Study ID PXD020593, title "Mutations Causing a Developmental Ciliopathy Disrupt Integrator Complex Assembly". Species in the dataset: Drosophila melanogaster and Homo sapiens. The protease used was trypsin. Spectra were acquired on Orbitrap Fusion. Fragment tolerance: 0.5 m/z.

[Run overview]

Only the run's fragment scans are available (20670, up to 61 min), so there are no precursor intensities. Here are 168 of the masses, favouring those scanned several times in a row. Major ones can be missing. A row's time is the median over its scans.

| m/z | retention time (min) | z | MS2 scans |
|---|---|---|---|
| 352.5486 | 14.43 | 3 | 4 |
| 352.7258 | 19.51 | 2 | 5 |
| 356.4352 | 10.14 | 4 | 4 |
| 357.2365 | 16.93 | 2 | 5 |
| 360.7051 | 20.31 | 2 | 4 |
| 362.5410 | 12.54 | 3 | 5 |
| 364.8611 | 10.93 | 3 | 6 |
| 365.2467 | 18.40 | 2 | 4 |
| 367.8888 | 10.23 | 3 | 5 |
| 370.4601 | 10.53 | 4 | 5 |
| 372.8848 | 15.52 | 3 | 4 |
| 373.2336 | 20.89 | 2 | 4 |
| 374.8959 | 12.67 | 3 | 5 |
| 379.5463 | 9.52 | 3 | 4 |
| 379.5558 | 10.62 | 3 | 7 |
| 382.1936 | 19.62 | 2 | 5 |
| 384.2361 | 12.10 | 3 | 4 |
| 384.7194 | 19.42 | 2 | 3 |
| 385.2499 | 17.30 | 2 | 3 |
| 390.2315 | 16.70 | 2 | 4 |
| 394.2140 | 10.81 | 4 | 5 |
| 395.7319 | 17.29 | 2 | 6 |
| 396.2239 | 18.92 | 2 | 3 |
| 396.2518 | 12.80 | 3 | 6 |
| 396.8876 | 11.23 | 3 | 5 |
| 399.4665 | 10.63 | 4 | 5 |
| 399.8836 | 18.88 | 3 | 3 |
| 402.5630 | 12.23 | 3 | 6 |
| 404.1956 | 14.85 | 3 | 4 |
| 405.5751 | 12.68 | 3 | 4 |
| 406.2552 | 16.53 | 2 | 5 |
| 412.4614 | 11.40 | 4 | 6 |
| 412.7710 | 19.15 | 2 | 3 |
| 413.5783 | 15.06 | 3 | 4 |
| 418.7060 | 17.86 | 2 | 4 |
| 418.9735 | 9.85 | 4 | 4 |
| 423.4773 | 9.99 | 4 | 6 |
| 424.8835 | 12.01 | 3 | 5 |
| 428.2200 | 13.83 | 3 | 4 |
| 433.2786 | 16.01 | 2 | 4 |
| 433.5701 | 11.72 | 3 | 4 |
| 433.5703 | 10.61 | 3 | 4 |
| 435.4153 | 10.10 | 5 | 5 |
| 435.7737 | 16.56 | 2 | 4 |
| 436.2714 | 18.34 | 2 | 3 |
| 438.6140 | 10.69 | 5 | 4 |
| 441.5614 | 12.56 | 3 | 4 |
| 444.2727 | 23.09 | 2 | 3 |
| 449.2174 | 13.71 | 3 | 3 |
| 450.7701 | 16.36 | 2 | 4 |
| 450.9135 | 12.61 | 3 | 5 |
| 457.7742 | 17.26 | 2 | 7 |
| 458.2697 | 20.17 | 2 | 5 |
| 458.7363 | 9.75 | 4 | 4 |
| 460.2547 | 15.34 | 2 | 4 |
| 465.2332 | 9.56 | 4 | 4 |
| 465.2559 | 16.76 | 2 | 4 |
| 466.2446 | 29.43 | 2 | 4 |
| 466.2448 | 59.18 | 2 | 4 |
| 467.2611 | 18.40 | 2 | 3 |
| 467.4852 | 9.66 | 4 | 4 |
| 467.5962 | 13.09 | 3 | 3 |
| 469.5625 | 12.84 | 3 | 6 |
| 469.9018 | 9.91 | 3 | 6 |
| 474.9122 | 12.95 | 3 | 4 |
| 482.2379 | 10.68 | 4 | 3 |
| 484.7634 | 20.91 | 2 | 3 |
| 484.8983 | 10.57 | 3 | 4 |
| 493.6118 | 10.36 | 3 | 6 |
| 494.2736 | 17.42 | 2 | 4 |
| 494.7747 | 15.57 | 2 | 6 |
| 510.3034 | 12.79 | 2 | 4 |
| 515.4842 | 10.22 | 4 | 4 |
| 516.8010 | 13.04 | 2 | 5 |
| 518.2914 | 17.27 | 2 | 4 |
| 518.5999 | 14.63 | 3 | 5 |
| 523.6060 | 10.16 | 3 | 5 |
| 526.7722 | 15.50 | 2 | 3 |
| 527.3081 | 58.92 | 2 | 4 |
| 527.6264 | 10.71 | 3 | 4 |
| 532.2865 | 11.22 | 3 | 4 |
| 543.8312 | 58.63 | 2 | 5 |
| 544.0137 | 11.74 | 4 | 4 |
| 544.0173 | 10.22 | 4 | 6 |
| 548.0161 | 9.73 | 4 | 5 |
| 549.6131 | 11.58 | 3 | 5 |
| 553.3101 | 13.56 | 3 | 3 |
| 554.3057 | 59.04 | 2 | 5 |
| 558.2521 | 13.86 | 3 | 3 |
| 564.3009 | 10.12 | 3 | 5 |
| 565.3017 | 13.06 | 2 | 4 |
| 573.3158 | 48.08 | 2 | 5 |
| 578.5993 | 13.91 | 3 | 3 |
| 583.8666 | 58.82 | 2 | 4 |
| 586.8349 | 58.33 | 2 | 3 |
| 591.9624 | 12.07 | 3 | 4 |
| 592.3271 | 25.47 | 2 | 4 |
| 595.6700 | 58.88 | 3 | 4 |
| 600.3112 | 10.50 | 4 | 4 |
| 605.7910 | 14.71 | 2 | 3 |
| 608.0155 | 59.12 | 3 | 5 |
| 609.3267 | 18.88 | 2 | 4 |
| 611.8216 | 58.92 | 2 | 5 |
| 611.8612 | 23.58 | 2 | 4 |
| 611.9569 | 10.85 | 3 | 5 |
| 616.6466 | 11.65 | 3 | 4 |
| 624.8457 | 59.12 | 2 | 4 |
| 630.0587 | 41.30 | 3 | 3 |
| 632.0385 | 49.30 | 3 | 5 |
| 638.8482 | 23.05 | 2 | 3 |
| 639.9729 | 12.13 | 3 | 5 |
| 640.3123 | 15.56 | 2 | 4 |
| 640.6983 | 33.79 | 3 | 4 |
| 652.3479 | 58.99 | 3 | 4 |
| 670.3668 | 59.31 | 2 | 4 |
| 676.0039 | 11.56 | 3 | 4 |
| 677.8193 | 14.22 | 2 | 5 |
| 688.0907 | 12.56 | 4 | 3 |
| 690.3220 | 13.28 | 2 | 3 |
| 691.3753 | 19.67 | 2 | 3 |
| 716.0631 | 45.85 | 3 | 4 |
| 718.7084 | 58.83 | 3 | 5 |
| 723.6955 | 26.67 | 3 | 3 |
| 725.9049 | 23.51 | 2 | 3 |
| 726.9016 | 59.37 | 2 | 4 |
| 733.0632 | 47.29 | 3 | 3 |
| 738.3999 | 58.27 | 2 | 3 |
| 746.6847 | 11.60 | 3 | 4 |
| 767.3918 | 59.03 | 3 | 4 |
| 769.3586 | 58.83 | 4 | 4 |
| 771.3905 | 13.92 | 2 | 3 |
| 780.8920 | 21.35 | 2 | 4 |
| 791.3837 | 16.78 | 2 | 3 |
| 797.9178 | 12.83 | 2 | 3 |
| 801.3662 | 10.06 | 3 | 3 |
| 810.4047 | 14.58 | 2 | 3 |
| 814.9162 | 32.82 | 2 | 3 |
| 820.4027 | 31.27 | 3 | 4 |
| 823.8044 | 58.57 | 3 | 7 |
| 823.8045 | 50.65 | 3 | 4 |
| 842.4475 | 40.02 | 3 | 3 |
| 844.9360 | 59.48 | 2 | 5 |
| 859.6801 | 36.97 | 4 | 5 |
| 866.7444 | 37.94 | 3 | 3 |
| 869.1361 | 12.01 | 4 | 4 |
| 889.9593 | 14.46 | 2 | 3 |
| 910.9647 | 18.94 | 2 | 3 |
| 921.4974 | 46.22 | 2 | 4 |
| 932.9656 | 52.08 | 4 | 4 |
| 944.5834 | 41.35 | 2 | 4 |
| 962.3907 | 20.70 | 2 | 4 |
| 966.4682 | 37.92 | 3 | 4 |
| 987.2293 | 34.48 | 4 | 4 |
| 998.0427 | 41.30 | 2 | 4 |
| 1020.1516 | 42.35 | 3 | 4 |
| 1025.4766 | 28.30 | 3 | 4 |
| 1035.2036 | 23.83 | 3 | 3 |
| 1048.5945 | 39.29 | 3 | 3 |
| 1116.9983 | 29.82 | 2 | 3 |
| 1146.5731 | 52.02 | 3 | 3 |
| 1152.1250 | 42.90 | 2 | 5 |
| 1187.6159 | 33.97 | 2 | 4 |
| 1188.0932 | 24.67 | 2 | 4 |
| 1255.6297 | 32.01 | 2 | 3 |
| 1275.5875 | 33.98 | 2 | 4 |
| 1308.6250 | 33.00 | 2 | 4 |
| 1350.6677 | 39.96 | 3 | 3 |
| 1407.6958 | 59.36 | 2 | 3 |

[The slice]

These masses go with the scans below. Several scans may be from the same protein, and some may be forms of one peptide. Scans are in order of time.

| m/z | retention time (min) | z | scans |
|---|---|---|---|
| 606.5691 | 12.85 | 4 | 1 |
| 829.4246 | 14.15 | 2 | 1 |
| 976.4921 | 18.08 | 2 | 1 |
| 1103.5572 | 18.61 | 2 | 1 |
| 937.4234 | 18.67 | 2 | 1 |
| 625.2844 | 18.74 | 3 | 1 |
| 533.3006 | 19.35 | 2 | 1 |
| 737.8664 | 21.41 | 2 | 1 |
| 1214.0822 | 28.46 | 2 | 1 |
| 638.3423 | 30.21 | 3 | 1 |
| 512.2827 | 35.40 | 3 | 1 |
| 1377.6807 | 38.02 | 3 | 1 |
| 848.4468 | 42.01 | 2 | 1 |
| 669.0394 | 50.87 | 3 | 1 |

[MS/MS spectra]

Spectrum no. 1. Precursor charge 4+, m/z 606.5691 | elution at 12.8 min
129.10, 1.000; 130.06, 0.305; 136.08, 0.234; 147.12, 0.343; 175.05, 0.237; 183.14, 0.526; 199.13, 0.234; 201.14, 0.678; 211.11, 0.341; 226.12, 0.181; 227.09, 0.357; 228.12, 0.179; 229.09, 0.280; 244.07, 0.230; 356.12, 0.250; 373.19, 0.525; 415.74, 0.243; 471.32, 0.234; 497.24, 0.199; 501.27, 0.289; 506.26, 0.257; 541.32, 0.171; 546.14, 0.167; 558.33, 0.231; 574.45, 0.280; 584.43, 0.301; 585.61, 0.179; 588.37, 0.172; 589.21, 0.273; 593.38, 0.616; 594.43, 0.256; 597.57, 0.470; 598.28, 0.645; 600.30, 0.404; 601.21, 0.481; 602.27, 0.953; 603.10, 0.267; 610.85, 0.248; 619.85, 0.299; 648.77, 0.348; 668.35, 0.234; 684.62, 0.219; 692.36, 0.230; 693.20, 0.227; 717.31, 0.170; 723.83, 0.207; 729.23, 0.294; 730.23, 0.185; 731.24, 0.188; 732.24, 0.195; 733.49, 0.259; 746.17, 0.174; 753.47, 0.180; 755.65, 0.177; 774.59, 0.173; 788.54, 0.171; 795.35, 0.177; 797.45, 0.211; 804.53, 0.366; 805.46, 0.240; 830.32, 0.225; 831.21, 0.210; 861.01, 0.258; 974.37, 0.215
Sequences that fit:
1. EVEKKPVAEVEPEETEVKPEK 0.98
Source protein: Something that sticks like glue, isoform A (snama, Q9XZ21)
Peak labels:
129.10, 1.000 <y1-H2O>; 130.06, 0.305 <none>; 136.08, 0.234 <none>; 147.12, 0.343 <y1>; 175.05, 0.237 <none>; 183.14, 0.526 <none>; 199.13, 0.234 <none>; 201.14, 0.678 <a2>; 211.11, 0.341 <b2-H2O>; 226.12, 0.181 <none>; 227.09, 0.357 <none>; 228.12, 0.179 <none>; 229.09, 0.280 <b2>; 244.07, 0.230 <none>; 356.12, 0.250 <y3-NH3 or b6++>; 373.19, 0.525 <y3>; 415.74, 0.243 <y7++>; 471.32, 0.234 <none>; 497.24, 0.199 <none>; 501.27, 0.289 <y4>; 506.26, 0.257 <none>; 541.32, 0.171 <none>; 546.14, 0.167 <none>; 558.33, 0.231 <none>; 574.45, 0.280 <none>; 584.43, 0.301 <none>; 585.61, 0.179 <none>; 588.37, 0.172 <none>; 589.21, 0.273 <none>; 593.38, 0.616 <y10++>; 594.43, 0.256 <none>; 597.57, 0.470 <none>; 598.28, 0.645 <none>; 600.30, 0.404 <y5>; 601.21, 0.481 <none>; 602.27, 0.953 <p-H2O++++>; 603.10, 0.267 <none>; 610.85, 0.248 <b11-H2O++>; 619.85, 0.299 <b11++>; 648.77, 0.348 <none>; 668.35, 0.234 <b12++>; 684.62, 0.219 <none>; 692.36, 0.230 <none>; 693.20, 0.227 <none>; 717.31, 0.170 <none>; 723.83, 0.207 <b13-H2O++>; 729.23, 0.294 <none>; 730.23, 0.185 <none>; 731.24, 0.188 <none>; 732.24, 0.195 <none>; 733.49, 0.259 <none>; 746.17, 0.174 <none>; 753.47, 0.180 <none>; 755.65, 0.177 <none>; 774.59, 0.173 <none>; 788.54, 0.171 <b14-H2O++>; 795.35, 0.177 <none>; 797.45, 0.211 <b14++>; 804.53, 0.366 <none>; 805.46, 0.240 <none>; 830.32, 0.225 <y7>; 831.21, 0.210 <none>; 861.01, 0.258 <none>; 974.37, 0.215 <none>

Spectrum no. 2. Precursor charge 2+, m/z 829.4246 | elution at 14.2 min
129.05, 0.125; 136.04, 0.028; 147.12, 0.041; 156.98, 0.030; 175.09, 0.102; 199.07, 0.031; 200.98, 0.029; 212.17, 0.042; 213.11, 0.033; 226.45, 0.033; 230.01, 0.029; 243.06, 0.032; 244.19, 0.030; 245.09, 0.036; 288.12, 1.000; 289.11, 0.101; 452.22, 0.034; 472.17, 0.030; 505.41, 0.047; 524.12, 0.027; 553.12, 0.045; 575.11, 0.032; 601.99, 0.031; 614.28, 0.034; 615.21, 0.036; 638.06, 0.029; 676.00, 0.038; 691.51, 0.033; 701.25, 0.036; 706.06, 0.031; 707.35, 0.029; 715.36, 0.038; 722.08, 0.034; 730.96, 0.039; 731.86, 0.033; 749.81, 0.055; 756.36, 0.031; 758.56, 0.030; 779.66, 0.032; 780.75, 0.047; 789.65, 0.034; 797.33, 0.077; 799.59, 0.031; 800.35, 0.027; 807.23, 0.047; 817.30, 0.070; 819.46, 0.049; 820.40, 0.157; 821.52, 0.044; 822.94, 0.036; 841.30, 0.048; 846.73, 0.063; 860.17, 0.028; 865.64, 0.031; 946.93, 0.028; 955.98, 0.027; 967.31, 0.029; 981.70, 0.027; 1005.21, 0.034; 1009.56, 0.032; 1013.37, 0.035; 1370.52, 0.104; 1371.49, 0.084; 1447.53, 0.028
Sequences that fit:
1. EGTKADLEVLTYYR 0.40
2. ATGAGGGVGGRPGPYDIR 0.25
Different peptides fit this precursor.
Source protein: Inositol 1,4,5-trisphosphate-gated calcium channel ITPR2 (ITPR2, Q14571, Homo sapiens), if the peptide is right
Peak labels, taking the likeliest candidate:
129.05, 0.125 <none>; 136.04, 0.028 <Imm-Y>; 147.12, 0.041 <none>; 156.98, 0.030 <none>; 175.09, 0.102 <y1>; 199.07, 0.031 <none>; 200.98, 0.029 <none>; 212.17, 0.042 <none>; 213.11, 0.033 <none>; 226.45, 0.033 <none>; 230.01, 0.029 <none>; 243.06, 0.032 <none>; 244.19, 0.030 <none>; 245.09, 0.036 <none>; 288.12, 1.000 <b3>; 289.11, 0.101 <none>; 452.22, 0.034 <none>; 472.17, 0.030 <none>; 505.41, 0.047 <none>; 524.12, 0.027 <none>; 553.12, 0.045 <none>; 575.11, 0.032 <none>; 601.99, 0.031 <none>; 614.28, 0.034 <none>; 615.21, 0.036 <none>; 638.06, 0.029 <none>; 676.00, 0.038 <none>; 691.51, 0.033 <none>; 701.25, 0.036 <none>; 706.06, 0.031 <none>; 707.35, 0.029 <none>; 715.36, 0.038 <none>; 722.08, 0.034 <none>; 730.96, 0.039 <none>; 731.86, 0.033 <none>; 749.81, 0.055 <none>; 756.36, 0.031 <none>; 758.56, 0.030 <none>; 779.66, 0.032 <none>; 780.75, 0.047 <none>; 789.65, 0.034 <none>; 797.33, 0.077 <y6-NH3>; 799.59, 0.031 <none>; 800.35, 0.027 <none>; 807.23, 0.047 <none>; 817.30, 0.070 <none>; 819.46, 0.049 <none>; 820.40, 0.157 <p-H2O++>; 821.52, 0.044 <none>; 822.94, 0.036 <none>; 841.30, 0.048 <none>; 846.73, 0.063 <none>; 860.17, 0.028 <none>; 865.64, 0.031 <none>; 946.93, 0.028 <none>; 955.98, 0.027 <none>; 967.31, 0.029 <none>; 981.70, 0.027 <none>; 1005.21, 0.034 <none>; 1009.56, 0.032 <none>; 1013.37, 0.035 <none>; 1370.52, 0.104 <none>; 1371.49, 0.084 <none>; 1447.53, 0.028 <none>

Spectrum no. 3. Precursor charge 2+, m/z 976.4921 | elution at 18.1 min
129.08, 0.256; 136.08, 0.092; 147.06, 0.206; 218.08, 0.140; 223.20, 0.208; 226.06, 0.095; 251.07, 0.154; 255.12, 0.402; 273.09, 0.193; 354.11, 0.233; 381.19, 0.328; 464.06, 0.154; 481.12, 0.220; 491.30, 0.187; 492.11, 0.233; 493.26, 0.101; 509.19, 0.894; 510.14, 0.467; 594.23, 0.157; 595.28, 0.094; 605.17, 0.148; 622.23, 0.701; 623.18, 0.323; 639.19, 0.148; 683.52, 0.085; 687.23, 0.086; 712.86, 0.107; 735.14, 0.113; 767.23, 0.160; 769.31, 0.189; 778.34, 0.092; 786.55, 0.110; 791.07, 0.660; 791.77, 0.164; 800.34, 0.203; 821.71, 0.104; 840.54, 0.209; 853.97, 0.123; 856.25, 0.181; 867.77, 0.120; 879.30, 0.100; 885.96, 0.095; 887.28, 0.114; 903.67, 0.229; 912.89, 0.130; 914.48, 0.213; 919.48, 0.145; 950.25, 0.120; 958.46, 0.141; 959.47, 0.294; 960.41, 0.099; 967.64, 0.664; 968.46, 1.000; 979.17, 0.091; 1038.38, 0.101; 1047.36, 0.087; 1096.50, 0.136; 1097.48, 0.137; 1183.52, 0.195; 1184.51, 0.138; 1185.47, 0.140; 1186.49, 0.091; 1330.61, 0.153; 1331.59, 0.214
Sequences that fit:
1. NGTVHIFSSIEKEEYAK 0.99
Source protein: FACT complex subunit Ssrp1 (Ssrp, Q05344)
Peak labels:
129.08, 0.256 <y1-H2O>; 136.08, 0.092 <Imm-Y>; 147.06, 0.206 <y1>; 218.08, 0.140 <y2>; 223.20, 0.208 <none>; 226.06, 0.095 <none>; 251.07, 0.154 <none>; 255.12, 0.402 <b3-H2O>; 273.09, 0.193 <b3>; 354.11, 0.233 <b4-H2O>; 381.19, 0.328 <y3>; 464.06, 0.154 <none>; 481.12, 0.220 <a5>; 491.30, 0.187 <none>; 492.11, 0.233 <b5-NH3 or y4-H2O>; 493.26, 0.101 <none>; 509.19, 0.894 <b5>; 510.14, 0.467 <none>; 594.23, 0.157 <a6>; 595.28, 0.094 <none>; 605.17, 0.148 <b6-NH3>; 622.23, 0.701 <b6>; 623.18, 0.323 <b6 isotope>; 639.19, 0.148 <y5>; 683.52, 0.085 <none>; 687.23, 0.086 <none>; 712.86, 0.107 <none>; 735.14, 0.113 <none>; 767.23, 0.160 <y6>; 769.31, 0.189 <b7>; 778.34, 0.092 <none>; 786.55, 0.110 <none>; 791.07, 0.660 <y13++>; 791.77, 0.164 <none>; 800.34, 0.203 <none>; 821.71, 0.104 <none>; 840.54, 0.209 <y14++>; 853.97, 0.123 <none>; 856.25, 0.181 <b8>; 867.77, 0.120 <none>; 879.30, 0.100 <none>; 885.96, 0.095 <none>; 887.28, 0.114 <none>; 903.67, 0.229 <none>; 912.89, 0.130 <none>; 914.48, 0.213 <none>; 919.48, 0.145 <y16++>; 950.25, 0.120 <none>; 958.46, 0.141 <none>; 959.47, 0.294 <none>; 960.41, 0.099 <none>; 967.64, 0.664 <p-H2O++>; 968.46, 1.000 <p-NH3++>; 979.17, 0.091 <none>; 1038.38, 0.101 <b10-H2O>; 1047.36, 0.087 <none>; 1096.50, 0.136 <y9>; 1097.48, 0.137 <none>; 1183.52, 0.195 <y10>; 1184.51, 0.138 <y10 isotope>; 1185.47, 0.140 <b11>; 1186.49, 0.091 <b11 isotope>; 1330.61, 0.153 <y11>; 1331.59, 0.214 <none>

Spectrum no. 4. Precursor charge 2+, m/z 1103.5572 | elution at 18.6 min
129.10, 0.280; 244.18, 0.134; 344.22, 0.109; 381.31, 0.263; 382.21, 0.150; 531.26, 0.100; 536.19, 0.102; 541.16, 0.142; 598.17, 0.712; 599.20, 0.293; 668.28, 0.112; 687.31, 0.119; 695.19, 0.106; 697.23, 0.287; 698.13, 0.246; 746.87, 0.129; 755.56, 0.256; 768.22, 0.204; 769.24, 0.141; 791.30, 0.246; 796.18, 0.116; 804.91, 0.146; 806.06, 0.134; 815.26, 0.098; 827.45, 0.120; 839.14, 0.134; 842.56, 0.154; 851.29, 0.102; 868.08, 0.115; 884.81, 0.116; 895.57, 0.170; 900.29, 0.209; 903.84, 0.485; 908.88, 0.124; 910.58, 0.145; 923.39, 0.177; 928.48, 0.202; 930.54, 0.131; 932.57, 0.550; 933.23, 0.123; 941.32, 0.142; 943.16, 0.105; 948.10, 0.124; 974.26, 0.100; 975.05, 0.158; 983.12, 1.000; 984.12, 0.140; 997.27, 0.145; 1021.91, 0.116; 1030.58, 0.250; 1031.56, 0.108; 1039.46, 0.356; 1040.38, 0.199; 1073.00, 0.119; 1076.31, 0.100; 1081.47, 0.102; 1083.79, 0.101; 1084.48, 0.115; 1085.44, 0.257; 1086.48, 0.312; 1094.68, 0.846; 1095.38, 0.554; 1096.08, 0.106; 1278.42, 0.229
Sequences that fit:
1. KITGPGNFIGHSGTAAVGC(cam)SFK 0.99
Source protein: FACT complex subunit Ssrp1 (Ssrp, Q05344)
Peak labels:
129.10, 0.280 <y1-H2O>; 244.18, 0.134 <none>; 344.22, 0.109 <none>; 381.31, 0.263 <y3>; 382.21, 0.150 <none>; 531.26, 0.100 <none>; 536.19, 0.102 <b6-H2O>; 541.16, 0.142 <y4>; 598.17, 0.712 <y5>; 599.20, 0.293 <y5 isotope>; 668.28, 0.112 <b7>; 687.31, 0.119 <none>; 695.19, 0.106 <none>; 697.23, 0.287 <y6>; 698.13, 0.246 <none>; 746.87, 0.129 <none>; 755.56, 0.256 <none>; 768.22, 0.204 <y7>; 769.24, 0.141 <none>; 791.30, 0.246 <none>; 796.18, 0.116 <none>; 804.91, 0.146 <none>; 806.06, 0.134 <none>; 815.26, 0.098 <b8>; 827.45, 0.120 <none>; 839.14, 0.134 <y8>; 842.56, 0.154 <none>; 851.29, 0.102 <none>; 868.08, 0.115 <none>; 884.81, 0.116 <none>; 895.57, 0.170 <none>; 900.29, 0.209 <a9>; 903.84, 0.485 <y18++>; 908.88, 0.124 <none>; 910.58, 0.145 <none>; 923.39, 0.177 <y9-NH3 or y19-H2O++>; 928.48, 0.202 <b9>; 930.54, 0.131 <none>; 932.57, 0.550 <y19++>; 933.23, 0.123 <none>; 941.32, 0.142 <none>; 943.16, 0.105 <none>; 948.10, 0.124 <none>; 974.26, 0.100 <none>; 975.05, 0.158 <none>; 983.12, 1.000 <y20++>; 984.12, 0.140 <none>; 997.27, 0.145 <y10>; 1021.91, 0.116 <none>; 1030.58, 0.250 <b21++ or y21-H2O++>; 1031.56, 0.108 <none>; 1039.46, 0.356 <y21++>; 1040.38, 0.199 <none>; 1073.00, 0.119 <none>; 1076.31, 0.100 <none>; 1081.47, 0.102 <none>; 1083.79, 0.101 <none>; 1084.48, 0.115 <y11>; 1085.44, 0.257 <none>; 1086.48, 0.312 <none>; 1094.68, 0.846 <p-H2O++>; 1095.38, 0.554 <p-NH3++>; 1096.08, 0.106 <none>; 1278.42, 0.229 <y13>

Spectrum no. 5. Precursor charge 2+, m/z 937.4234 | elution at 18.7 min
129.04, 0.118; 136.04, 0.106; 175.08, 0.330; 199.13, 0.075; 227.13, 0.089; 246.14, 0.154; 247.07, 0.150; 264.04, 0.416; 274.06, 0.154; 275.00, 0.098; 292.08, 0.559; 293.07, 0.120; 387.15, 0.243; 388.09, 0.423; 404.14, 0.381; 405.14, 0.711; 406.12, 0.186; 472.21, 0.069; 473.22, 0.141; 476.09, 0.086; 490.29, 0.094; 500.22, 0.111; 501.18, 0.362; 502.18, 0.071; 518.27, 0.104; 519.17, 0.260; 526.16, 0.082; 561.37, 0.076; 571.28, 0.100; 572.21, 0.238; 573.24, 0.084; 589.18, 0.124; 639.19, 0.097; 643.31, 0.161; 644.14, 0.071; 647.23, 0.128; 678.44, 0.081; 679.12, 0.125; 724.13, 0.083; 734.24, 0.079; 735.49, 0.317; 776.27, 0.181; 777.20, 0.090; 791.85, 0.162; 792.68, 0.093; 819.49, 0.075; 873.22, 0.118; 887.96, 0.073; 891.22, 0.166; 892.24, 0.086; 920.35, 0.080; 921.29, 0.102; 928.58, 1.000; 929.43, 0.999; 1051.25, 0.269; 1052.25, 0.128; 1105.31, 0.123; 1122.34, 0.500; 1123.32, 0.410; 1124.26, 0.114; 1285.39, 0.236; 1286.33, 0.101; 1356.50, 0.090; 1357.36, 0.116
Sequences that fit:
1. QYLLAYAC(cam)DEKDNDR 0.99
Source protein: FI07663p (tex, Q9VHT2)
Peak labels:
129.04, 0.118 <none>; 136.04, 0.106 <Imm-Y>; 175.08, 0.330 <y1>; 199.13, 0.075 <none>; 227.13, 0.089 <none>; 246.14, 0.154 <none>; 247.07, 0.150 <none>; 264.04, 0.416 <a2>; 274.06, 0.154 <b2-H2O>; 275.00, 0.098 <none>; 292.08, 0.559 <b2>; 293.07, 0.120 <none>; 387.15, 0.243 <b3-H2O>; 388.09, 0.423 <b3-NH3>; 404.14, 0.381 <y3>; 405.14, 0.711 <b3>; 406.12, 0.186 <b3 isotope>; 472.21, 0.069 <none>; 473.22, 0.141 <none>; 476.09, 0.086 <none>; 490.29, 0.094 <a4>; 500.22, 0.111 <b4-H2O>; 501.18, 0.362 <b4-NH3 or y4-H2O>; 502.18, 0.071 <none>; 518.27, 0.104 <b4>; 519.17, 0.260 <y4>; 526.16, 0.082 <y8++>; 561.37, 0.076 <a5>; 571.28, 0.100 <b5-H2O>; 572.21, 0.238 <b5-NH3>; 573.24, 0.084 <b5-NH3 isotope>; 589.18, 0.124 <b5>; 639.19, 0.097 <none>; 643.31, 0.161 <y10++>; 644.14, 0.071 <none>; 647.23, 0.128 <y5>; 678.44, 0.081 <none>; 679.12, 0.125 <none>; 724.13, 0.083 <none>; 734.24, 0.079 <b6-H2O>; 735.49, 0.317 <y12++>; 776.27, 0.181 <y6>; 777.20, 0.090 <y6 isotope>; 791.85, 0.162 <y13++>; 792.68, 0.093 <none>; 819.49, 0.075 <none>; 873.22, 0.118 <y14++ or y7-H2O>; 887.96, 0.073 <none>; 891.22, 0.166 <y7>; 892.24, 0.086 <y7 isotope>; 920.35, 0.080 <none>; 921.29, 0.102 <none>; 928.58, 1.000 <p-H2O++>; 929.43, 0.999 <none>; 1051.25, 0.269 <y8>; 1052.25, 0.128 <y8 isotope>; 1105.31, 0.123 <y9-NH3>; 1122.34, 0.500 <y9>; 1123.32, 0.410 <y9 isotope>; 1124.26, 0.114 <none>; 1285.39, 0.236 <y10>; 1286.33, 0.101 <y10 isotope>; 1356.50, 0.090 <y11>; 1357.36, 0.116 <none>

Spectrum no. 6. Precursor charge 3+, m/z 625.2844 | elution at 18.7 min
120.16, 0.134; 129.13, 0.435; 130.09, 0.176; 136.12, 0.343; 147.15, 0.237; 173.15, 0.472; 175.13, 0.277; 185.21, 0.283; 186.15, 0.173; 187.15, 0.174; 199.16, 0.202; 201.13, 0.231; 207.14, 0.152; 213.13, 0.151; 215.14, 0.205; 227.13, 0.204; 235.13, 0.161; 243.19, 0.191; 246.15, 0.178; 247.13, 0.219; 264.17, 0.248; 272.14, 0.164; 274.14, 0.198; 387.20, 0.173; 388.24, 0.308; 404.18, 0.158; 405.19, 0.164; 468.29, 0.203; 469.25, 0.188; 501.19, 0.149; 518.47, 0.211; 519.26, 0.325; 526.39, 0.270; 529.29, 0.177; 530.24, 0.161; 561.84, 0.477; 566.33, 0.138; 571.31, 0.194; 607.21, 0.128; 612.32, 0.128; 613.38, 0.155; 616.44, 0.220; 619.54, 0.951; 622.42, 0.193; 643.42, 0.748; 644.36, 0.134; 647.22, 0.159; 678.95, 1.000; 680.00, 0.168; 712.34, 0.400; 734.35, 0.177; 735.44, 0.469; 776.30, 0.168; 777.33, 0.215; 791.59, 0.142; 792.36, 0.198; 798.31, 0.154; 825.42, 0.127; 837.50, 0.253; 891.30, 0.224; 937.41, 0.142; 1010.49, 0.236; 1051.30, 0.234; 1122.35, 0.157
The same neutral mass as scan 5, in a different charge state and at about the same time. Shared peaks include that scan's y5, y6, y7, y8, y8++, y9, y10++ and y12++.
Sequences that fit:
1. QYLLAYAC(cam)DEKDNDR 0.99
Source protein: FI07663p (tex, Q9VHT2)
Peak labels:
120.16, 0.134 <none>; 129.13, 0.435 <none>; 130.09, 0.176 <none>; 136.12, 0.343 <Imm-Y>; 147.15, 0.237 <none>; 173.15, 0.472 <none>; 175.13, 0.277 <y1>; 185.21, 0.283 <none>; 186.15, 0.173 <none>; 187.15, 0.174 <none>; 199.16, 0.202 <none>; 201.13, 0.231 <none>; 207.14, 0.152 <none>; 213.13, 0.151 <none>; 215.14, 0.205 <none>; 227.13, 0.204 <none>; 235.13, 0.161 <none>; 243.19, 0.191 <none>; 246.15, 0.178 <none>; 247.13, 0.219 <none>; 264.17, 0.248 <a2>; 272.14, 0.164 <y2-H2O>; 274.14, 0.198 <b2-H2O>; 387.20, 0.173 <b3-H2O or y3-NH3>; 388.24, 0.308 <b3-NH3>; 404.18, 0.158 <y3>; 405.19, 0.164 <b3>; 468.29, 0.203 <none>; 469.25, 0.188 <none>; 501.19, 0.149 <y4-H2O or b4-NH3>; 518.47, 0.211 <b4>; 519.26, 0.325 <y4>; 526.39, 0.270 <y8++>; 529.29, 0.177 <none>; 530.24, 0.161 <none>; 561.84, 0.477 <y9++>; 566.33, 0.138 <none>; 571.31, 0.194 <b5-H2O>; 607.21, 0.128 <none>; 612.32, 0.128 <none>; 613.38, 0.155 <none>; 616.44, 0.220 <none>; 619.54, 0.951 <p-H2O+++>; 622.42, 0.193 <none>; 643.42, 0.748 <y10++>; 644.36, 0.134 <none>; 647.22, 0.159 <y5>; 678.95, 1.000 <y11++>; 680.00, 0.168 <none>; 712.34, 0.400 <none>; 734.35, 0.177 <b6-H2O>; 735.44, 0.469 <y12++>; 776.30, 0.168 <y6>; 777.33, 0.215 <none>; 791.59, 0.142 <none>; 792.36, 0.198 <none>; 798.31, 0.154 <none>; 825.42, 0.127 <none>; 837.50, 0.253 <none>; 891.30, 0.224 <y7>; 937.41, 0.142 <none>; 1010.49, 0.236 <none>; 1051.30, 0.234 <y8>; 1122.35, 0.157 <y9>

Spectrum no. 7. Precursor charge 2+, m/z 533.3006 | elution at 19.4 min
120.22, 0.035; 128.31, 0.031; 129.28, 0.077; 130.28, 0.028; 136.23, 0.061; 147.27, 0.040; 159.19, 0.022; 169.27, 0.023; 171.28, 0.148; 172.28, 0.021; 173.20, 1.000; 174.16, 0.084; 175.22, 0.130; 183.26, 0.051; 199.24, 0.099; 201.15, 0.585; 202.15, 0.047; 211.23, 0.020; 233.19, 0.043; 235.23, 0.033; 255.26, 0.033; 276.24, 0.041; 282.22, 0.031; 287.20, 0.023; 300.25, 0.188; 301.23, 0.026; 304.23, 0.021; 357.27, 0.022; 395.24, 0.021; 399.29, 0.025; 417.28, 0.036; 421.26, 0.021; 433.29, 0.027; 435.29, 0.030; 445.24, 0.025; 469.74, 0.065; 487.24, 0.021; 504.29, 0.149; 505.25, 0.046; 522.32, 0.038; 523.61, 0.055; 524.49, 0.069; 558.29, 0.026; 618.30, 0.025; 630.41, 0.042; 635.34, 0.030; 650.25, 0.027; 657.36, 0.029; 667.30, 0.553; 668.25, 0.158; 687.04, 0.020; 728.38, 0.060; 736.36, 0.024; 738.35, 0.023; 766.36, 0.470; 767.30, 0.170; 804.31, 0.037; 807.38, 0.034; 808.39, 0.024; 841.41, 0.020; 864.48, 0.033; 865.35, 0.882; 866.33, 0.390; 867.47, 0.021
Sequences that fit:
1. TVVVYSLER 0.99
Source protein: FI07663p (tex, Q9VHT2)
Peak labels:
120.22, 0.035 <none>; 128.31, 0.031 <none>; 129.28, 0.077 <none>; 130.28, 0.028 <none>; 136.23, 0.061 <Imm-Y>; 147.27, 0.040 <none>; 159.19, 0.022 <none>; 169.27, 0.023 <none>; 171.28, 0.148 <none>; 172.28, 0.021 <none>; 173.20, 1.000 <a2>; 174.16, 0.084 <none>; 175.22, 0.130 <y1>; 183.26, 0.051 <b2-H2O>; 199.24, 0.099 <none>; 201.15, 0.585 <b2>; 202.15, 0.047 <none>; 211.23, 0.020 <none>; 233.19, 0.043 <none>; 235.23, 0.033 <none>; 255.26, 0.033 <none>; 276.24, 0.041 <none>; 282.22, 0.031 <b3-H2O>; 287.20, 0.023 <y2-NH3>; 300.25, 0.188 <b3>; 301.23, 0.026 <none>; 304.23, 0.021 <y2>; 357.27, 0.022 <none>; 395.24, 0.021 <none>; 399.29, 0.025 <none>; 417.28, 0.036 <y3>; 421.26, 0.021 <none>; 433.29, 0.027 <none>; 435.29, 0.030 <none>; 445.24, 0.025 <none>; 469.74, 0.065 <none>; 487.24, 0.021 <y4-NH3>; 504.29, 0.149 <y4>; 505.25, 0.046 <y4 isotope>; 522.32, 0.038 <none>; 523.61, 0.055 <none>; 524.49, 0.069 <none>; 558.29, 0.026 <none>; 618.30, 0.025 <none>; 630.41, 0.042 <none>; 635.34, 0.030 <none>; 650.25, 0.027 <none>; 657.36, 0.029 <none>; 667.30, 0.553 <y5>; 668.25, 0.158 <y5 isotope>; 687.04, 0.020 <none>; 728.38, 0.060 <none>; 736.36, 0.024 <none>; 738.35, 0.023 <none>; 766.36, 0.470 <y6>; 767.30, 0.170 <y6 isotope>; 804.31, 0.037 <none>; 807.38, 0.034 <none>; 808.39, 0.024 <none>; 841.41, 0.020 <none>; 864.48, 0.033 <none>; 865.35, 0.882 <y7>; 866.33, 0.390 <y7 isotope>; 867.47, 0.021 <none>

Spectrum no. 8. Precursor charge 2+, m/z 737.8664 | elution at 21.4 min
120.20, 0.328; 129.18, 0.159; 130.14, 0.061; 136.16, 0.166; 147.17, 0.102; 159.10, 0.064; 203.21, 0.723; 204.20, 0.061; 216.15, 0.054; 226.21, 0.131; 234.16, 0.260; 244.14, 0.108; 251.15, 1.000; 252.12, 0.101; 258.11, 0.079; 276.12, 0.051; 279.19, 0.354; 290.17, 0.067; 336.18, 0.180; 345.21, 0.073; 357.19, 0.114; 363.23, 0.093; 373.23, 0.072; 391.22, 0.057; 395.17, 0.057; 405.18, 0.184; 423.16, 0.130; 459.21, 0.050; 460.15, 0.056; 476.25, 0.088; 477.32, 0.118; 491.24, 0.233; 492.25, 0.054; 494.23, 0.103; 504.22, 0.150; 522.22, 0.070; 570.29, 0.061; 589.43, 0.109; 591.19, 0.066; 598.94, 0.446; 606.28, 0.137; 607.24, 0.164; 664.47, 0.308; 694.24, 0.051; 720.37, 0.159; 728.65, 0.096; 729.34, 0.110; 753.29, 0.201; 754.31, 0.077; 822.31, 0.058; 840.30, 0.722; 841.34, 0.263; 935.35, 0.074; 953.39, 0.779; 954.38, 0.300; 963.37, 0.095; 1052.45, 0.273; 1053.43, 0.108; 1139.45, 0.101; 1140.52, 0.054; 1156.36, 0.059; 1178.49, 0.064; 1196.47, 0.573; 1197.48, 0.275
Sequences that fit:
1. FMGSVLSFDKESK 0.99
Source protein: FACT complex subunit Ssrp1 (Ssrp, Q05344)
Peak labels:
120.20, 0.328 <none>; 129.18, 0.159 <y1-H2O>; 130.14, 0.061 <none>; 136.16, 0.166 <none>; 147.17, 0.102 <y1>; 159.10, 0.064 <none>; 203.21, 0.723 <none>; 204.20, 0.061 <none>; 216.15, 0.054 <y2-H2O>; 226.21, 0.131 <none>; 234.16, 0.260 <y2>; 244.14, 0.108 <none>; 251.15, 1.000 <a2>; 252.12, 0.101 <none>; 258.11, 0.079 <none>; 276.12, 0.051 <none>; 279.19, 0.354 <b2>; 290.17, 0.067 <none>; 336.18, 0.180 <b3>; 345.21, 0.073 <y3-H2O>; 357.19, 0.114 <none>; 363.23, 0.093 <y3>; 373.23, 0.072 <none>; 391.22, 0.057 <none>; 395.17, 0.057 <a4>; 405.18, 0.184 <b4-H2O>; 423.16, 0.130 <b4>; 459.21, 0.050 <none>; 460.15, 0.056 <none>; 476.25, 0.088 <none>; 477.32, 0.118 <y8++>; 491.24, 0.233 <y4>; 492.25, 0.054 <y4 isotope>; 494.23, 0.103 <a5>; 504.22, 0.150 <b5-H2O>; 522.22, 0.070 <b5>; 570.29, 0.061 <y10++>; 589.43, 0.109 <none>; 591.19, 0.066 <none>; 598.94, 0.446 <y11++>; 606.28, 0.137 <y5>; 607.24, 0.164 <a6>; 664.47, 0.308 <y12++>; 694.24, 0.051 <a7>; 720.37, 0.159 <none>; 728.65, 0.096 <p-H2O++>; 729.34, 0.110 <none>; 753.29, 0.201 <y6>; 754.31, 0.077 <y6 isotope>; 822.31, 0.058 <y7-H2O>; 840.30, 0.722 <y7>; 841.34, 0.263 <y7 isotope>; 935.35, 0.074 <y8-H2O>; 953.39, 0.779 <y8>; 954.38, 0.300 <y8 isotope>; 963.37, 0.095 <none>; 1052.45, 0.273 <y9>; 1053.43, 0.108 <y9 isotope>; 1139.45, 0.101 <y10>; 1140.52, 0.054 <y10 isotope>; 1156.36, 0.059 <none>; 1178.49, 0.064 <y11-H2O>; 1196.47, 0.573 <y11>; 1197.48, 0.275 <y11 isotope>

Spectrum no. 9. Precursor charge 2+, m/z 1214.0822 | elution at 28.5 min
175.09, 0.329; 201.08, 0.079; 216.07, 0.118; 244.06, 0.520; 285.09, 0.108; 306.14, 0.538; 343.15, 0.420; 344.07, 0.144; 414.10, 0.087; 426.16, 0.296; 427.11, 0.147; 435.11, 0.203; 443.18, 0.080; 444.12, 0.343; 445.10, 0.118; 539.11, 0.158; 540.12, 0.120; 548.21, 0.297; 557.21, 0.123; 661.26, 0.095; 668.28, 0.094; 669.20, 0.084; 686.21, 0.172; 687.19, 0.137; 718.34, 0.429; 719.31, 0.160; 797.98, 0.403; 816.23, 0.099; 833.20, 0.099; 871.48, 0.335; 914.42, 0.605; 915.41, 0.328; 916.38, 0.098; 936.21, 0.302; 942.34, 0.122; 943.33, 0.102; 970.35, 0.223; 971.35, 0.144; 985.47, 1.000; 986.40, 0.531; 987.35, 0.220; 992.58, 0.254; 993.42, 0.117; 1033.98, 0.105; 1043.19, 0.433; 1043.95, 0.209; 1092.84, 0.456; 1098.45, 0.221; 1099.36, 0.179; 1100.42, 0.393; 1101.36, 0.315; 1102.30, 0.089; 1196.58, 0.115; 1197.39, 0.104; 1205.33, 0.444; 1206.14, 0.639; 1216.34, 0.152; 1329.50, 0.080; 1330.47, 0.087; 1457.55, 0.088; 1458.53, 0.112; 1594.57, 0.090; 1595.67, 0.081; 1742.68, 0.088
Sequences that fit:
1. NEVTLEFHQNDDAPVGLLEMR 0.99
Source protein: FACT complex subunit Ssrp1 (Ssrp, Q05344)
Peak labels:
175.09, 0.329 <y1>; 201.08, 0.079 <none>; 216.07, 0.118 <a2>; 244.06, 0.520 <b2>; 285.09, 0.108 <none>; 306.14, 0.538 <y2>; 343.15, 0.420 <b3>; 344.07, 0.144 <none>; 414.10, 0.087 <none>; 426.16, 0.296 <b4-H2O>; 427.11, 0.147 <none>; 435.11, 0.203 <y3>; 443.18, 0.080 <none>; 444.12, 0.343 <b4>; 445.10, 0.118 <b4 isotope>; 539.11, 0.158 <b5-H2O>; 540.12, 0.120 <none>; 548.21, 0.297 <y4>; 557.21, 0.123 <b5>; 661.26, 0.095 <y5>; 668.28, 0.094 <b6-H2O>; 669.20, 0.084 <none>; 686.21, 0.172 <b6>; 687.19, 0.137 <none>; 718.34, 0.429 <y6>; 719.31, 0.160 <y6 isotope>; 797.98, 0.403 <y14++>; 816.23, 0.099 <b7-NH3>; 833.20, 0.099 <b7>; 871.48, 0.335 <y15++>; 914.42, 0.605 <y8>; 915.41, 0.328 <y8 isotope>; 916.38, 0.098 <none>; 936.21, 0.302 <y16++>; 942.34, 0.122 <a8>; 943.33, 0.102 <none>; 970.35, 0.223 <b8>; 971.35, 0.144 <b8 isotope>; 985.47, 1.000 <y9>; 986.40, 0.531 <y9 isotope>; 987.35, 0.220 <none>; 992.58, 0.254 <y17++>; 993.42, 0.117 <none>; 1033.98, 0.105 <y18-H2O++>; 1043.19, 0.433 <y18++>; 1043.95, 0.209 <none>; 1092.84, 0.456 <y19++>; 1098.45, 0.221 <b9>; 1099.36, 0.179 <b9 isotope>; 1100.42, 0.393 <y10>; 1101.36, 0.315 <y10 isotope>; 1102.30, 0.089 <none>; 1196.58, 0.115 <none>; 1197.39, 0.104 <none>; 1205.33, 0.444 <p-H2O++>; 1206.14, 0.639 <none>; 1216.34, 0.152 <none>; 1329.50, 0.080 <y12>; 1330.47, 0.087 <none>; 1457.55, 0.088 <y13>; 1458.53, 0.112 <none>; 1594.57, 0.090 <y14>; 1595.67, 0.081 <y14 isotope>; 1742.68, 0.088 <none>

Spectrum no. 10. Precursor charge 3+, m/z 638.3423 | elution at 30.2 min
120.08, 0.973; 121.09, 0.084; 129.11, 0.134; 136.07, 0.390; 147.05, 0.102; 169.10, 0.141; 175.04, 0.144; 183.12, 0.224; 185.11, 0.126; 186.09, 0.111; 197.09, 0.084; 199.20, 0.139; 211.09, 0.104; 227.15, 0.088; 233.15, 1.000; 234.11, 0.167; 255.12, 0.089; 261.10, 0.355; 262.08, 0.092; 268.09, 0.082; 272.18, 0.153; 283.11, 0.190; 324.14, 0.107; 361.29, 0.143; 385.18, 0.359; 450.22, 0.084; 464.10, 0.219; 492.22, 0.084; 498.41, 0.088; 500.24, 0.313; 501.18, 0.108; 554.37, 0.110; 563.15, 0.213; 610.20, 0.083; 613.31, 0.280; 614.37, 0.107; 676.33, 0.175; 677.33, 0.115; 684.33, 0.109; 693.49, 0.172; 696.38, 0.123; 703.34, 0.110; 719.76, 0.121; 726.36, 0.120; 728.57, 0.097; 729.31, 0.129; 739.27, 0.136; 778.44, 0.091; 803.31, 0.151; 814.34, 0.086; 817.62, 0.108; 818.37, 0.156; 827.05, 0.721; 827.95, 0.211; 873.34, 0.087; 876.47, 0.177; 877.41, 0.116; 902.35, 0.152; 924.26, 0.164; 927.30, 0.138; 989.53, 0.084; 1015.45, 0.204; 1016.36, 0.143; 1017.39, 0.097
Sequences that fit:
1. FLPVAHTC(cam)FNLLDLPR 0.99
Source protein: HECT and RLD domain containing E3 ubiquitin ligase 4, isoform C (Herc4, E8NHA2)
Peak labels:
120.08, 0.973 <Imm-F>; 121.09, 0.084 <none>; 129.11, 0.134 <none>; 136.07, 0.390 <none>; 147.05, 0.102 <none>; 169.10, 0.141 <none>; 175.04, 0.144 <y1>; 183.12, 0.224 <none>; 185.11, 0.126 <none>; 186.09, 0.111 <none>; 197.09, 0.084 <none>; 199.20, 0.139 <none>; 211.09, 0.104 <none>; 227.15, 0.088 <none>; 233.15, 1.000 <a2>; 234.11, 0.167 <none>; 255.12, 0.089 <y2-NH3>; 261.10, 0.355 <b2>; 262.08, 0.092 <none>; 268.09, 0.082 <none>; 272.18, 0.153 <y2>; 283.11, 0.190 <none>; 324.14, 0.107 <none>; 361.29, 0.143 <none>; 385.18, 0.359 <y3>; 450.22, 0.084 <none>; 464.10, 0.219 <none>; 492.22, 0.084 <none>; 498.41, 0.088 <none>; 500.24, 0.313 <y4>; 501.18, 0.108 <y4 isotope>; 554.37, 0.110 <none>; 563.15, 0.213 <none>; 610.20, 0.083 <none>; 613.31, 0.280 <y5>; 614.37, 0.107 <y5 isotope>; 676.33, 0.175 <none>; 677.33, 0.115 <none>; 684.33, 0.109 <none>; 693.49, 0.172 <y11++>; 696.38, 0.123 <none>; 703.34, 0.110 <none>; 719.76, 0.121 <none>; 726.36, 0.120 <y6>; 728.57, 0.097 <none>; 729.31, 0.129 <y12++>; 739.27, 0.136 <none>; 778.44, 0.091 <y13++>; 803.31, 0.151 <none>; 814.34, 0.086 <none>; 817.62, 0.108 <none>; 818.37, 0.156 <none>; 827.05, 0.721 <y14++>; 827.95, 0.211 <none>; 873.34, 0.087 <none>; 876.47, 0.177 <none>; 877.41, 0.116 <none>; 902.35, 0.152 <none>; 924.26, 0.164 <none>; 927.30, 0.138 <none>; 989.53, 0.084 <none>; 1015.45, 0.204 <none>; 1016.36, 0.143 <none>; 1017.39, 0.097 <none>

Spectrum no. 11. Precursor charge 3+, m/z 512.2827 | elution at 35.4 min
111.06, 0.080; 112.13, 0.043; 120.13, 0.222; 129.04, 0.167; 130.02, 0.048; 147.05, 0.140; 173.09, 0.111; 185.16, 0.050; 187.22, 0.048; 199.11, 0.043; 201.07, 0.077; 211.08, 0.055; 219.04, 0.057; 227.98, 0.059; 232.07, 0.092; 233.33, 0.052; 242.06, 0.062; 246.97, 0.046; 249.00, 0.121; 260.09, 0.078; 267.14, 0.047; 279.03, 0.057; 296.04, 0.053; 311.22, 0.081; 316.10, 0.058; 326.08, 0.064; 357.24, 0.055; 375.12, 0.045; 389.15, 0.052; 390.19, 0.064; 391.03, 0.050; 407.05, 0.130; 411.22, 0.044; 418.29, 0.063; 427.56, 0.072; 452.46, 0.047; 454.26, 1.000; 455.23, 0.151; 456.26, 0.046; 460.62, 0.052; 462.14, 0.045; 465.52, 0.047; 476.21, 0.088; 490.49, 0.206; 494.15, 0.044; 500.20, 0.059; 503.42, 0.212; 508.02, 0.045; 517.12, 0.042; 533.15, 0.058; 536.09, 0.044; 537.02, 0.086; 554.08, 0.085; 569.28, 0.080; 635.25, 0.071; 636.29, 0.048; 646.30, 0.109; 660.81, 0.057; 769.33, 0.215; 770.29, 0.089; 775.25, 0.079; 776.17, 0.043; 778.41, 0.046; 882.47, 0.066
Sequences that fit:
1. QMFFVLSLDPPIK 0.99
Source protein: FACT complex subunit Ssrp1 (Ssrp, Q05344) (or a close relative)
Peak labels:
111.06, 0.080 <none>; 112.13, 0.043 <none>; 120.13, 0.222 <Imm-F>; 129.04, 0.167 <y1-H2O>; 130.02, 0.048 <none>; 147.05, 0.140 <y1>; 173.09, 0.111 <none>; 185.16, 0.050 <none>; 187.22, 0.048 <none>; 199.11, 0.043 <none>; 201.07, 0.077 <none>; 211.08, 0.055 <none>; 219.04, 0.057 <none>; 227.98, 0.059 <none>; 232.07, 0.092 <a2>; 233.33, 0.052 <none>; 242.06, 0.062 <none>; 246.97, 0.046 <none>; 249.00, 0.121 <none>; 260.09, 0.078 <none>; 267.14, 0.047 <none>; 279.03, 0.057 <none>; 296.04, 0.053 <none>; 311.22, 0.081 <none>; 316.10, 0.058 <none>; 326.08, 0.064 <none>; 357.24, 0.055 <y3>; 375.12, 0.045 <none>; 389.15, 0.052 <none>; 390.19, 0.064 <none>; 391.03, 0.050 <none>; 407.05, 0.130 <b3>; 411.22, 0.044 <none>; 418.29, 0.063 <none>; 427.56, 0.072 <none>; 452.46, 0.047 <none>; 454.26, 1.000 <y4>; 455.23, 0.151 <y4 isotope>; 456.26, 0.046 <none>; 460.62, 0.052 <none>; 462.14, 0.045 <none>; 465.52, 0.047 <none>; 476.21, 0.088 <none>; 490.49, 0.206 <none>; 494.15, 0.044 <none>; 500.20, 0.059 <none>; 503.42, 0.212 <none>; 508.02, 0.045 <none>; 517.12, 0.042 <none>; 533.15, 0.058 <none>; 536.09, 0.044 <none>; 537.02, 0.086 <none>; 554.08, 0.085 <b4>; 569.28, 0.080 <y5>; 635.25, 0.071 <b5-H2O>; 636.29, 0.048 <none>; 646.30, 0.109 <none>; 660.81, 0.057 <none>; 769.33, 0.215 <y7>; 770.29, 0.089 <y7 isotope>; 775.25, 0.079 <none>; 776.17, 0.043 <none>; 778.41, 0.046 <none>; 882.47, 0.066 <y8>

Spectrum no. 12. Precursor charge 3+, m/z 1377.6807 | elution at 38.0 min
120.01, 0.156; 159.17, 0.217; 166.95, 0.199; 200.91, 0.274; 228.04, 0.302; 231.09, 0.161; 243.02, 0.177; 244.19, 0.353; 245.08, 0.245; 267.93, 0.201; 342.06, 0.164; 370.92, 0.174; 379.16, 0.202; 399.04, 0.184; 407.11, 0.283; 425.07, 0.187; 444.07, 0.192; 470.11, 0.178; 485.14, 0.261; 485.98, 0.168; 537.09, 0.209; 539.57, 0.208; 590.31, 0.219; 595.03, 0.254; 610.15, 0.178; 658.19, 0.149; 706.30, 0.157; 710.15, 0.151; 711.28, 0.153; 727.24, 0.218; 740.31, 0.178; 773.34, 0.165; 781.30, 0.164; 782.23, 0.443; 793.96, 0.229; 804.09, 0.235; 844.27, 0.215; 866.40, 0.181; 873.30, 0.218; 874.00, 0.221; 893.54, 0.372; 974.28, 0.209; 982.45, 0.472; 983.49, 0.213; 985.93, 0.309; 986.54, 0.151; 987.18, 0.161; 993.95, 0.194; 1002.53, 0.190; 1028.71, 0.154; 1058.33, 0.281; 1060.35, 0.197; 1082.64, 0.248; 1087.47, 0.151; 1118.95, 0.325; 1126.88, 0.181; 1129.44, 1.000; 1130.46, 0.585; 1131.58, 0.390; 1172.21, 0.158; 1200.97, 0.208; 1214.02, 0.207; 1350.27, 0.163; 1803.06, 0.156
Sequences that fit: no peptide assigned

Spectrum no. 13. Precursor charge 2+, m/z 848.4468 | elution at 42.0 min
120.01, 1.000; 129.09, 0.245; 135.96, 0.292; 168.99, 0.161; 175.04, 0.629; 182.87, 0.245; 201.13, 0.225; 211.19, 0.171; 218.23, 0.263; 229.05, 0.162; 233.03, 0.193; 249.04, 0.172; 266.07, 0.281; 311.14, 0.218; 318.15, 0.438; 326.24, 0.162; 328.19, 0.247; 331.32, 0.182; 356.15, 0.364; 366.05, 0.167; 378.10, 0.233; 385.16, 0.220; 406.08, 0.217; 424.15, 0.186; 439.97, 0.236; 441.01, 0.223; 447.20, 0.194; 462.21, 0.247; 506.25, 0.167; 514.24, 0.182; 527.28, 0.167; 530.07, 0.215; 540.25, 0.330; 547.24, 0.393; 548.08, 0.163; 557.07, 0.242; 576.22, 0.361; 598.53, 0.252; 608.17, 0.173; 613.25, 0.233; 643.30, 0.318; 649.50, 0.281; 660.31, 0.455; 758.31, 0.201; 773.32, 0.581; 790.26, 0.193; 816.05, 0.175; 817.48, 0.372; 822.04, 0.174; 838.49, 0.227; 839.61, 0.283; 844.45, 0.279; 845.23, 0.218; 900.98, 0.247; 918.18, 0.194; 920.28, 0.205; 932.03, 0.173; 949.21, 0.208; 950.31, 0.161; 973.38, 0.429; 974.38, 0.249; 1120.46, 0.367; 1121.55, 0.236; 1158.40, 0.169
Sequences that fit:
1. LGFEEFEALLTDIAK 0.99
Source protein: Calpain-B (CalpB, Q9VT65)
Peak labels:
120.01, 1.000 <Imm-F>; 129.09, 0.245 <y1-H2O>; 135.96, 0.292 <none>; 168.99, 0.161 <none>; 175.04, 0.629 <none>; 182.87, 0.245 <none>; 201.13, 0.225 <none>; 211.19, 0.171 <none>; 218.23, 0.263 <y2>; 229.05, 0.162 <none>; 233.03, 0.193 <none>; 249.04, 0.172 <none>; 266.07, 0.281 <none>; 311.14, 0.218 <none>; 318.15, 0.438 <b3>; 326.24, 0.162 <none>; 328.19, 0.247 <none>; 331.32, 0.182 <none>; 356.15, 0.364 <none>; 366.05, 0.167 <none>; 378.10, 0.233 <none>; 385.16, 0.220 <none>; 406.08, 0.217 <none>; 424.15, 0.186 <none>; 439.97, 0.236 <none>; 441.01, 0.223 <none>; 447.20, 0.194 <b4>; 462.21, 0.247 <none>; 506.25, 0.167 <none>; 514.24, 0.182 <none>; 527.28, 0.167 <none>; 530.07, 0.215 <none>; 540.25, 0.330 <none>; 547.24, 0.393 <y5>; 548.08, 0.163 <y5 isotope>; 557.07, 0.242 <none>; 576.22, 0.361 <b5>; 598.53, 0.252 <none>; 608.17, 0.173 <none>; 613.25, 0.233 <none>; 643.30, 0.318 <y6-NH3>; 649.50, 0.281 <none>; 660.31, 0.455 <y6>; 758.31, 0.201 <none>; 773.32, 0.581 <y7>; 790.26, 0.193 <none>; 816.05, 0.175 <none>; 817.48, 0.372 <none>; 822.04, 0.174 <none>; 838.49, 0.227 <none>; 839.61, 0.283 <p-H2O++>; 844.45, 0.279 <y8>; 845.23, 0.218 <none>; 900.98, 0.247 <none>; 918.18, 0.194 <none>; 920.28, 0.205 <none>; 932.03, 0.173 <none>; 949.21, 0.208 <none>; 950.31, 0.161 <none>; 973.38, 0.429 <y9>; 974.38, 0.249 <y9 isotope>; 1120.46, 0.367 <y10>; 1121.55, 0.236 <y10 isotope>; 1158.40, 0.169 <none>

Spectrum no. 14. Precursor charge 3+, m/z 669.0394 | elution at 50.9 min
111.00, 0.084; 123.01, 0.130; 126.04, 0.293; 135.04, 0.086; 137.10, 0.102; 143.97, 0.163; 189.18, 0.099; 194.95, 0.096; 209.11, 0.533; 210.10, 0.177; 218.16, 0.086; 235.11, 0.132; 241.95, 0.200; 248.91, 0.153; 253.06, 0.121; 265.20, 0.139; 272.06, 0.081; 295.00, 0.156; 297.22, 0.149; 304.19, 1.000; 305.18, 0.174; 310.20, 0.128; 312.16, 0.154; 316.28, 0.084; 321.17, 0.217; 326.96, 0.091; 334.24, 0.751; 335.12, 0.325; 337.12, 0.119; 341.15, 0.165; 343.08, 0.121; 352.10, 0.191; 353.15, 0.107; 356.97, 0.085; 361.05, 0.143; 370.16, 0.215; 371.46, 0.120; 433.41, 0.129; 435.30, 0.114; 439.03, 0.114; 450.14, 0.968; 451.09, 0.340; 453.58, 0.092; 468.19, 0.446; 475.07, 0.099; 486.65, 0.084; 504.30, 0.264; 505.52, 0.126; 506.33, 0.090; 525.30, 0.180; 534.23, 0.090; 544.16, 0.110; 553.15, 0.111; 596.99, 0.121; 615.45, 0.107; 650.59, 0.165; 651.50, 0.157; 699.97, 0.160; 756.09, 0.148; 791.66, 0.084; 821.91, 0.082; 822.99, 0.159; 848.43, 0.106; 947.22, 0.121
Sequences that fit: no confident match

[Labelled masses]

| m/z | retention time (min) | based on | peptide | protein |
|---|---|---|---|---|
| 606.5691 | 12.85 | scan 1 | EVEKKPVAEVEPEETEVKPEK | snama |
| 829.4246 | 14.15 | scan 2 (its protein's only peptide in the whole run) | EGTKADLEVLTYYR (only a guess) | ITPR2, if the peptide is right (rests on one peptide) |
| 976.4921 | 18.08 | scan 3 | NGTVHIFSSIEKEEYAK | Ssrp |
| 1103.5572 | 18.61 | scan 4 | KITGPGNFIGHSGTAAVGC(cam)SFK | Ssrp |
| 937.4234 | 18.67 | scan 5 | QYLLAYAC(cam)DEKDNDR | tex |
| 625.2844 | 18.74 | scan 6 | QYLLAYAC(cam)DEKDNDR | tex |
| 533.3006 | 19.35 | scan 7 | TVVVYSLER | tex |
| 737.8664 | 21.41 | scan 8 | FMGSVLSFDKESK | Ssrp |
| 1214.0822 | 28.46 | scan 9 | NEVTLEFHQNDDAPVGLLEMR | Ssrp |
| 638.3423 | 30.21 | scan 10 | FLPVAHTC(cam)FNLLDLPR | Herc4 |
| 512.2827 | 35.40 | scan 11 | QMFFVLSLDPPIK | Ssrp (or a close relative) |
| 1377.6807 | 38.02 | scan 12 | not assigned | - |
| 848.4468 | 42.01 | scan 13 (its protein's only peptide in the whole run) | LGFEEFEALLTDIAK | CalpB (rests on one peptide) |
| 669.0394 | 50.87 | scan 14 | not assigned | - |

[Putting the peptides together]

- Scans 3, 4, 8, 9 and 11: 5 peptides of FACT complex subunit Ssrp1 (Ssrp, Q05344). These scans cover residues 114-126, 144-164, 252-264, 325-346 and 397-413 of its 723 residues. 1 of the peptides could also come from a close relative.
- Scans 5, 6 and 7: 2 peptides of FI07663p (tex, Q9VHT2). These scans cover residues 51-59 and 292-306 of its 320 residues.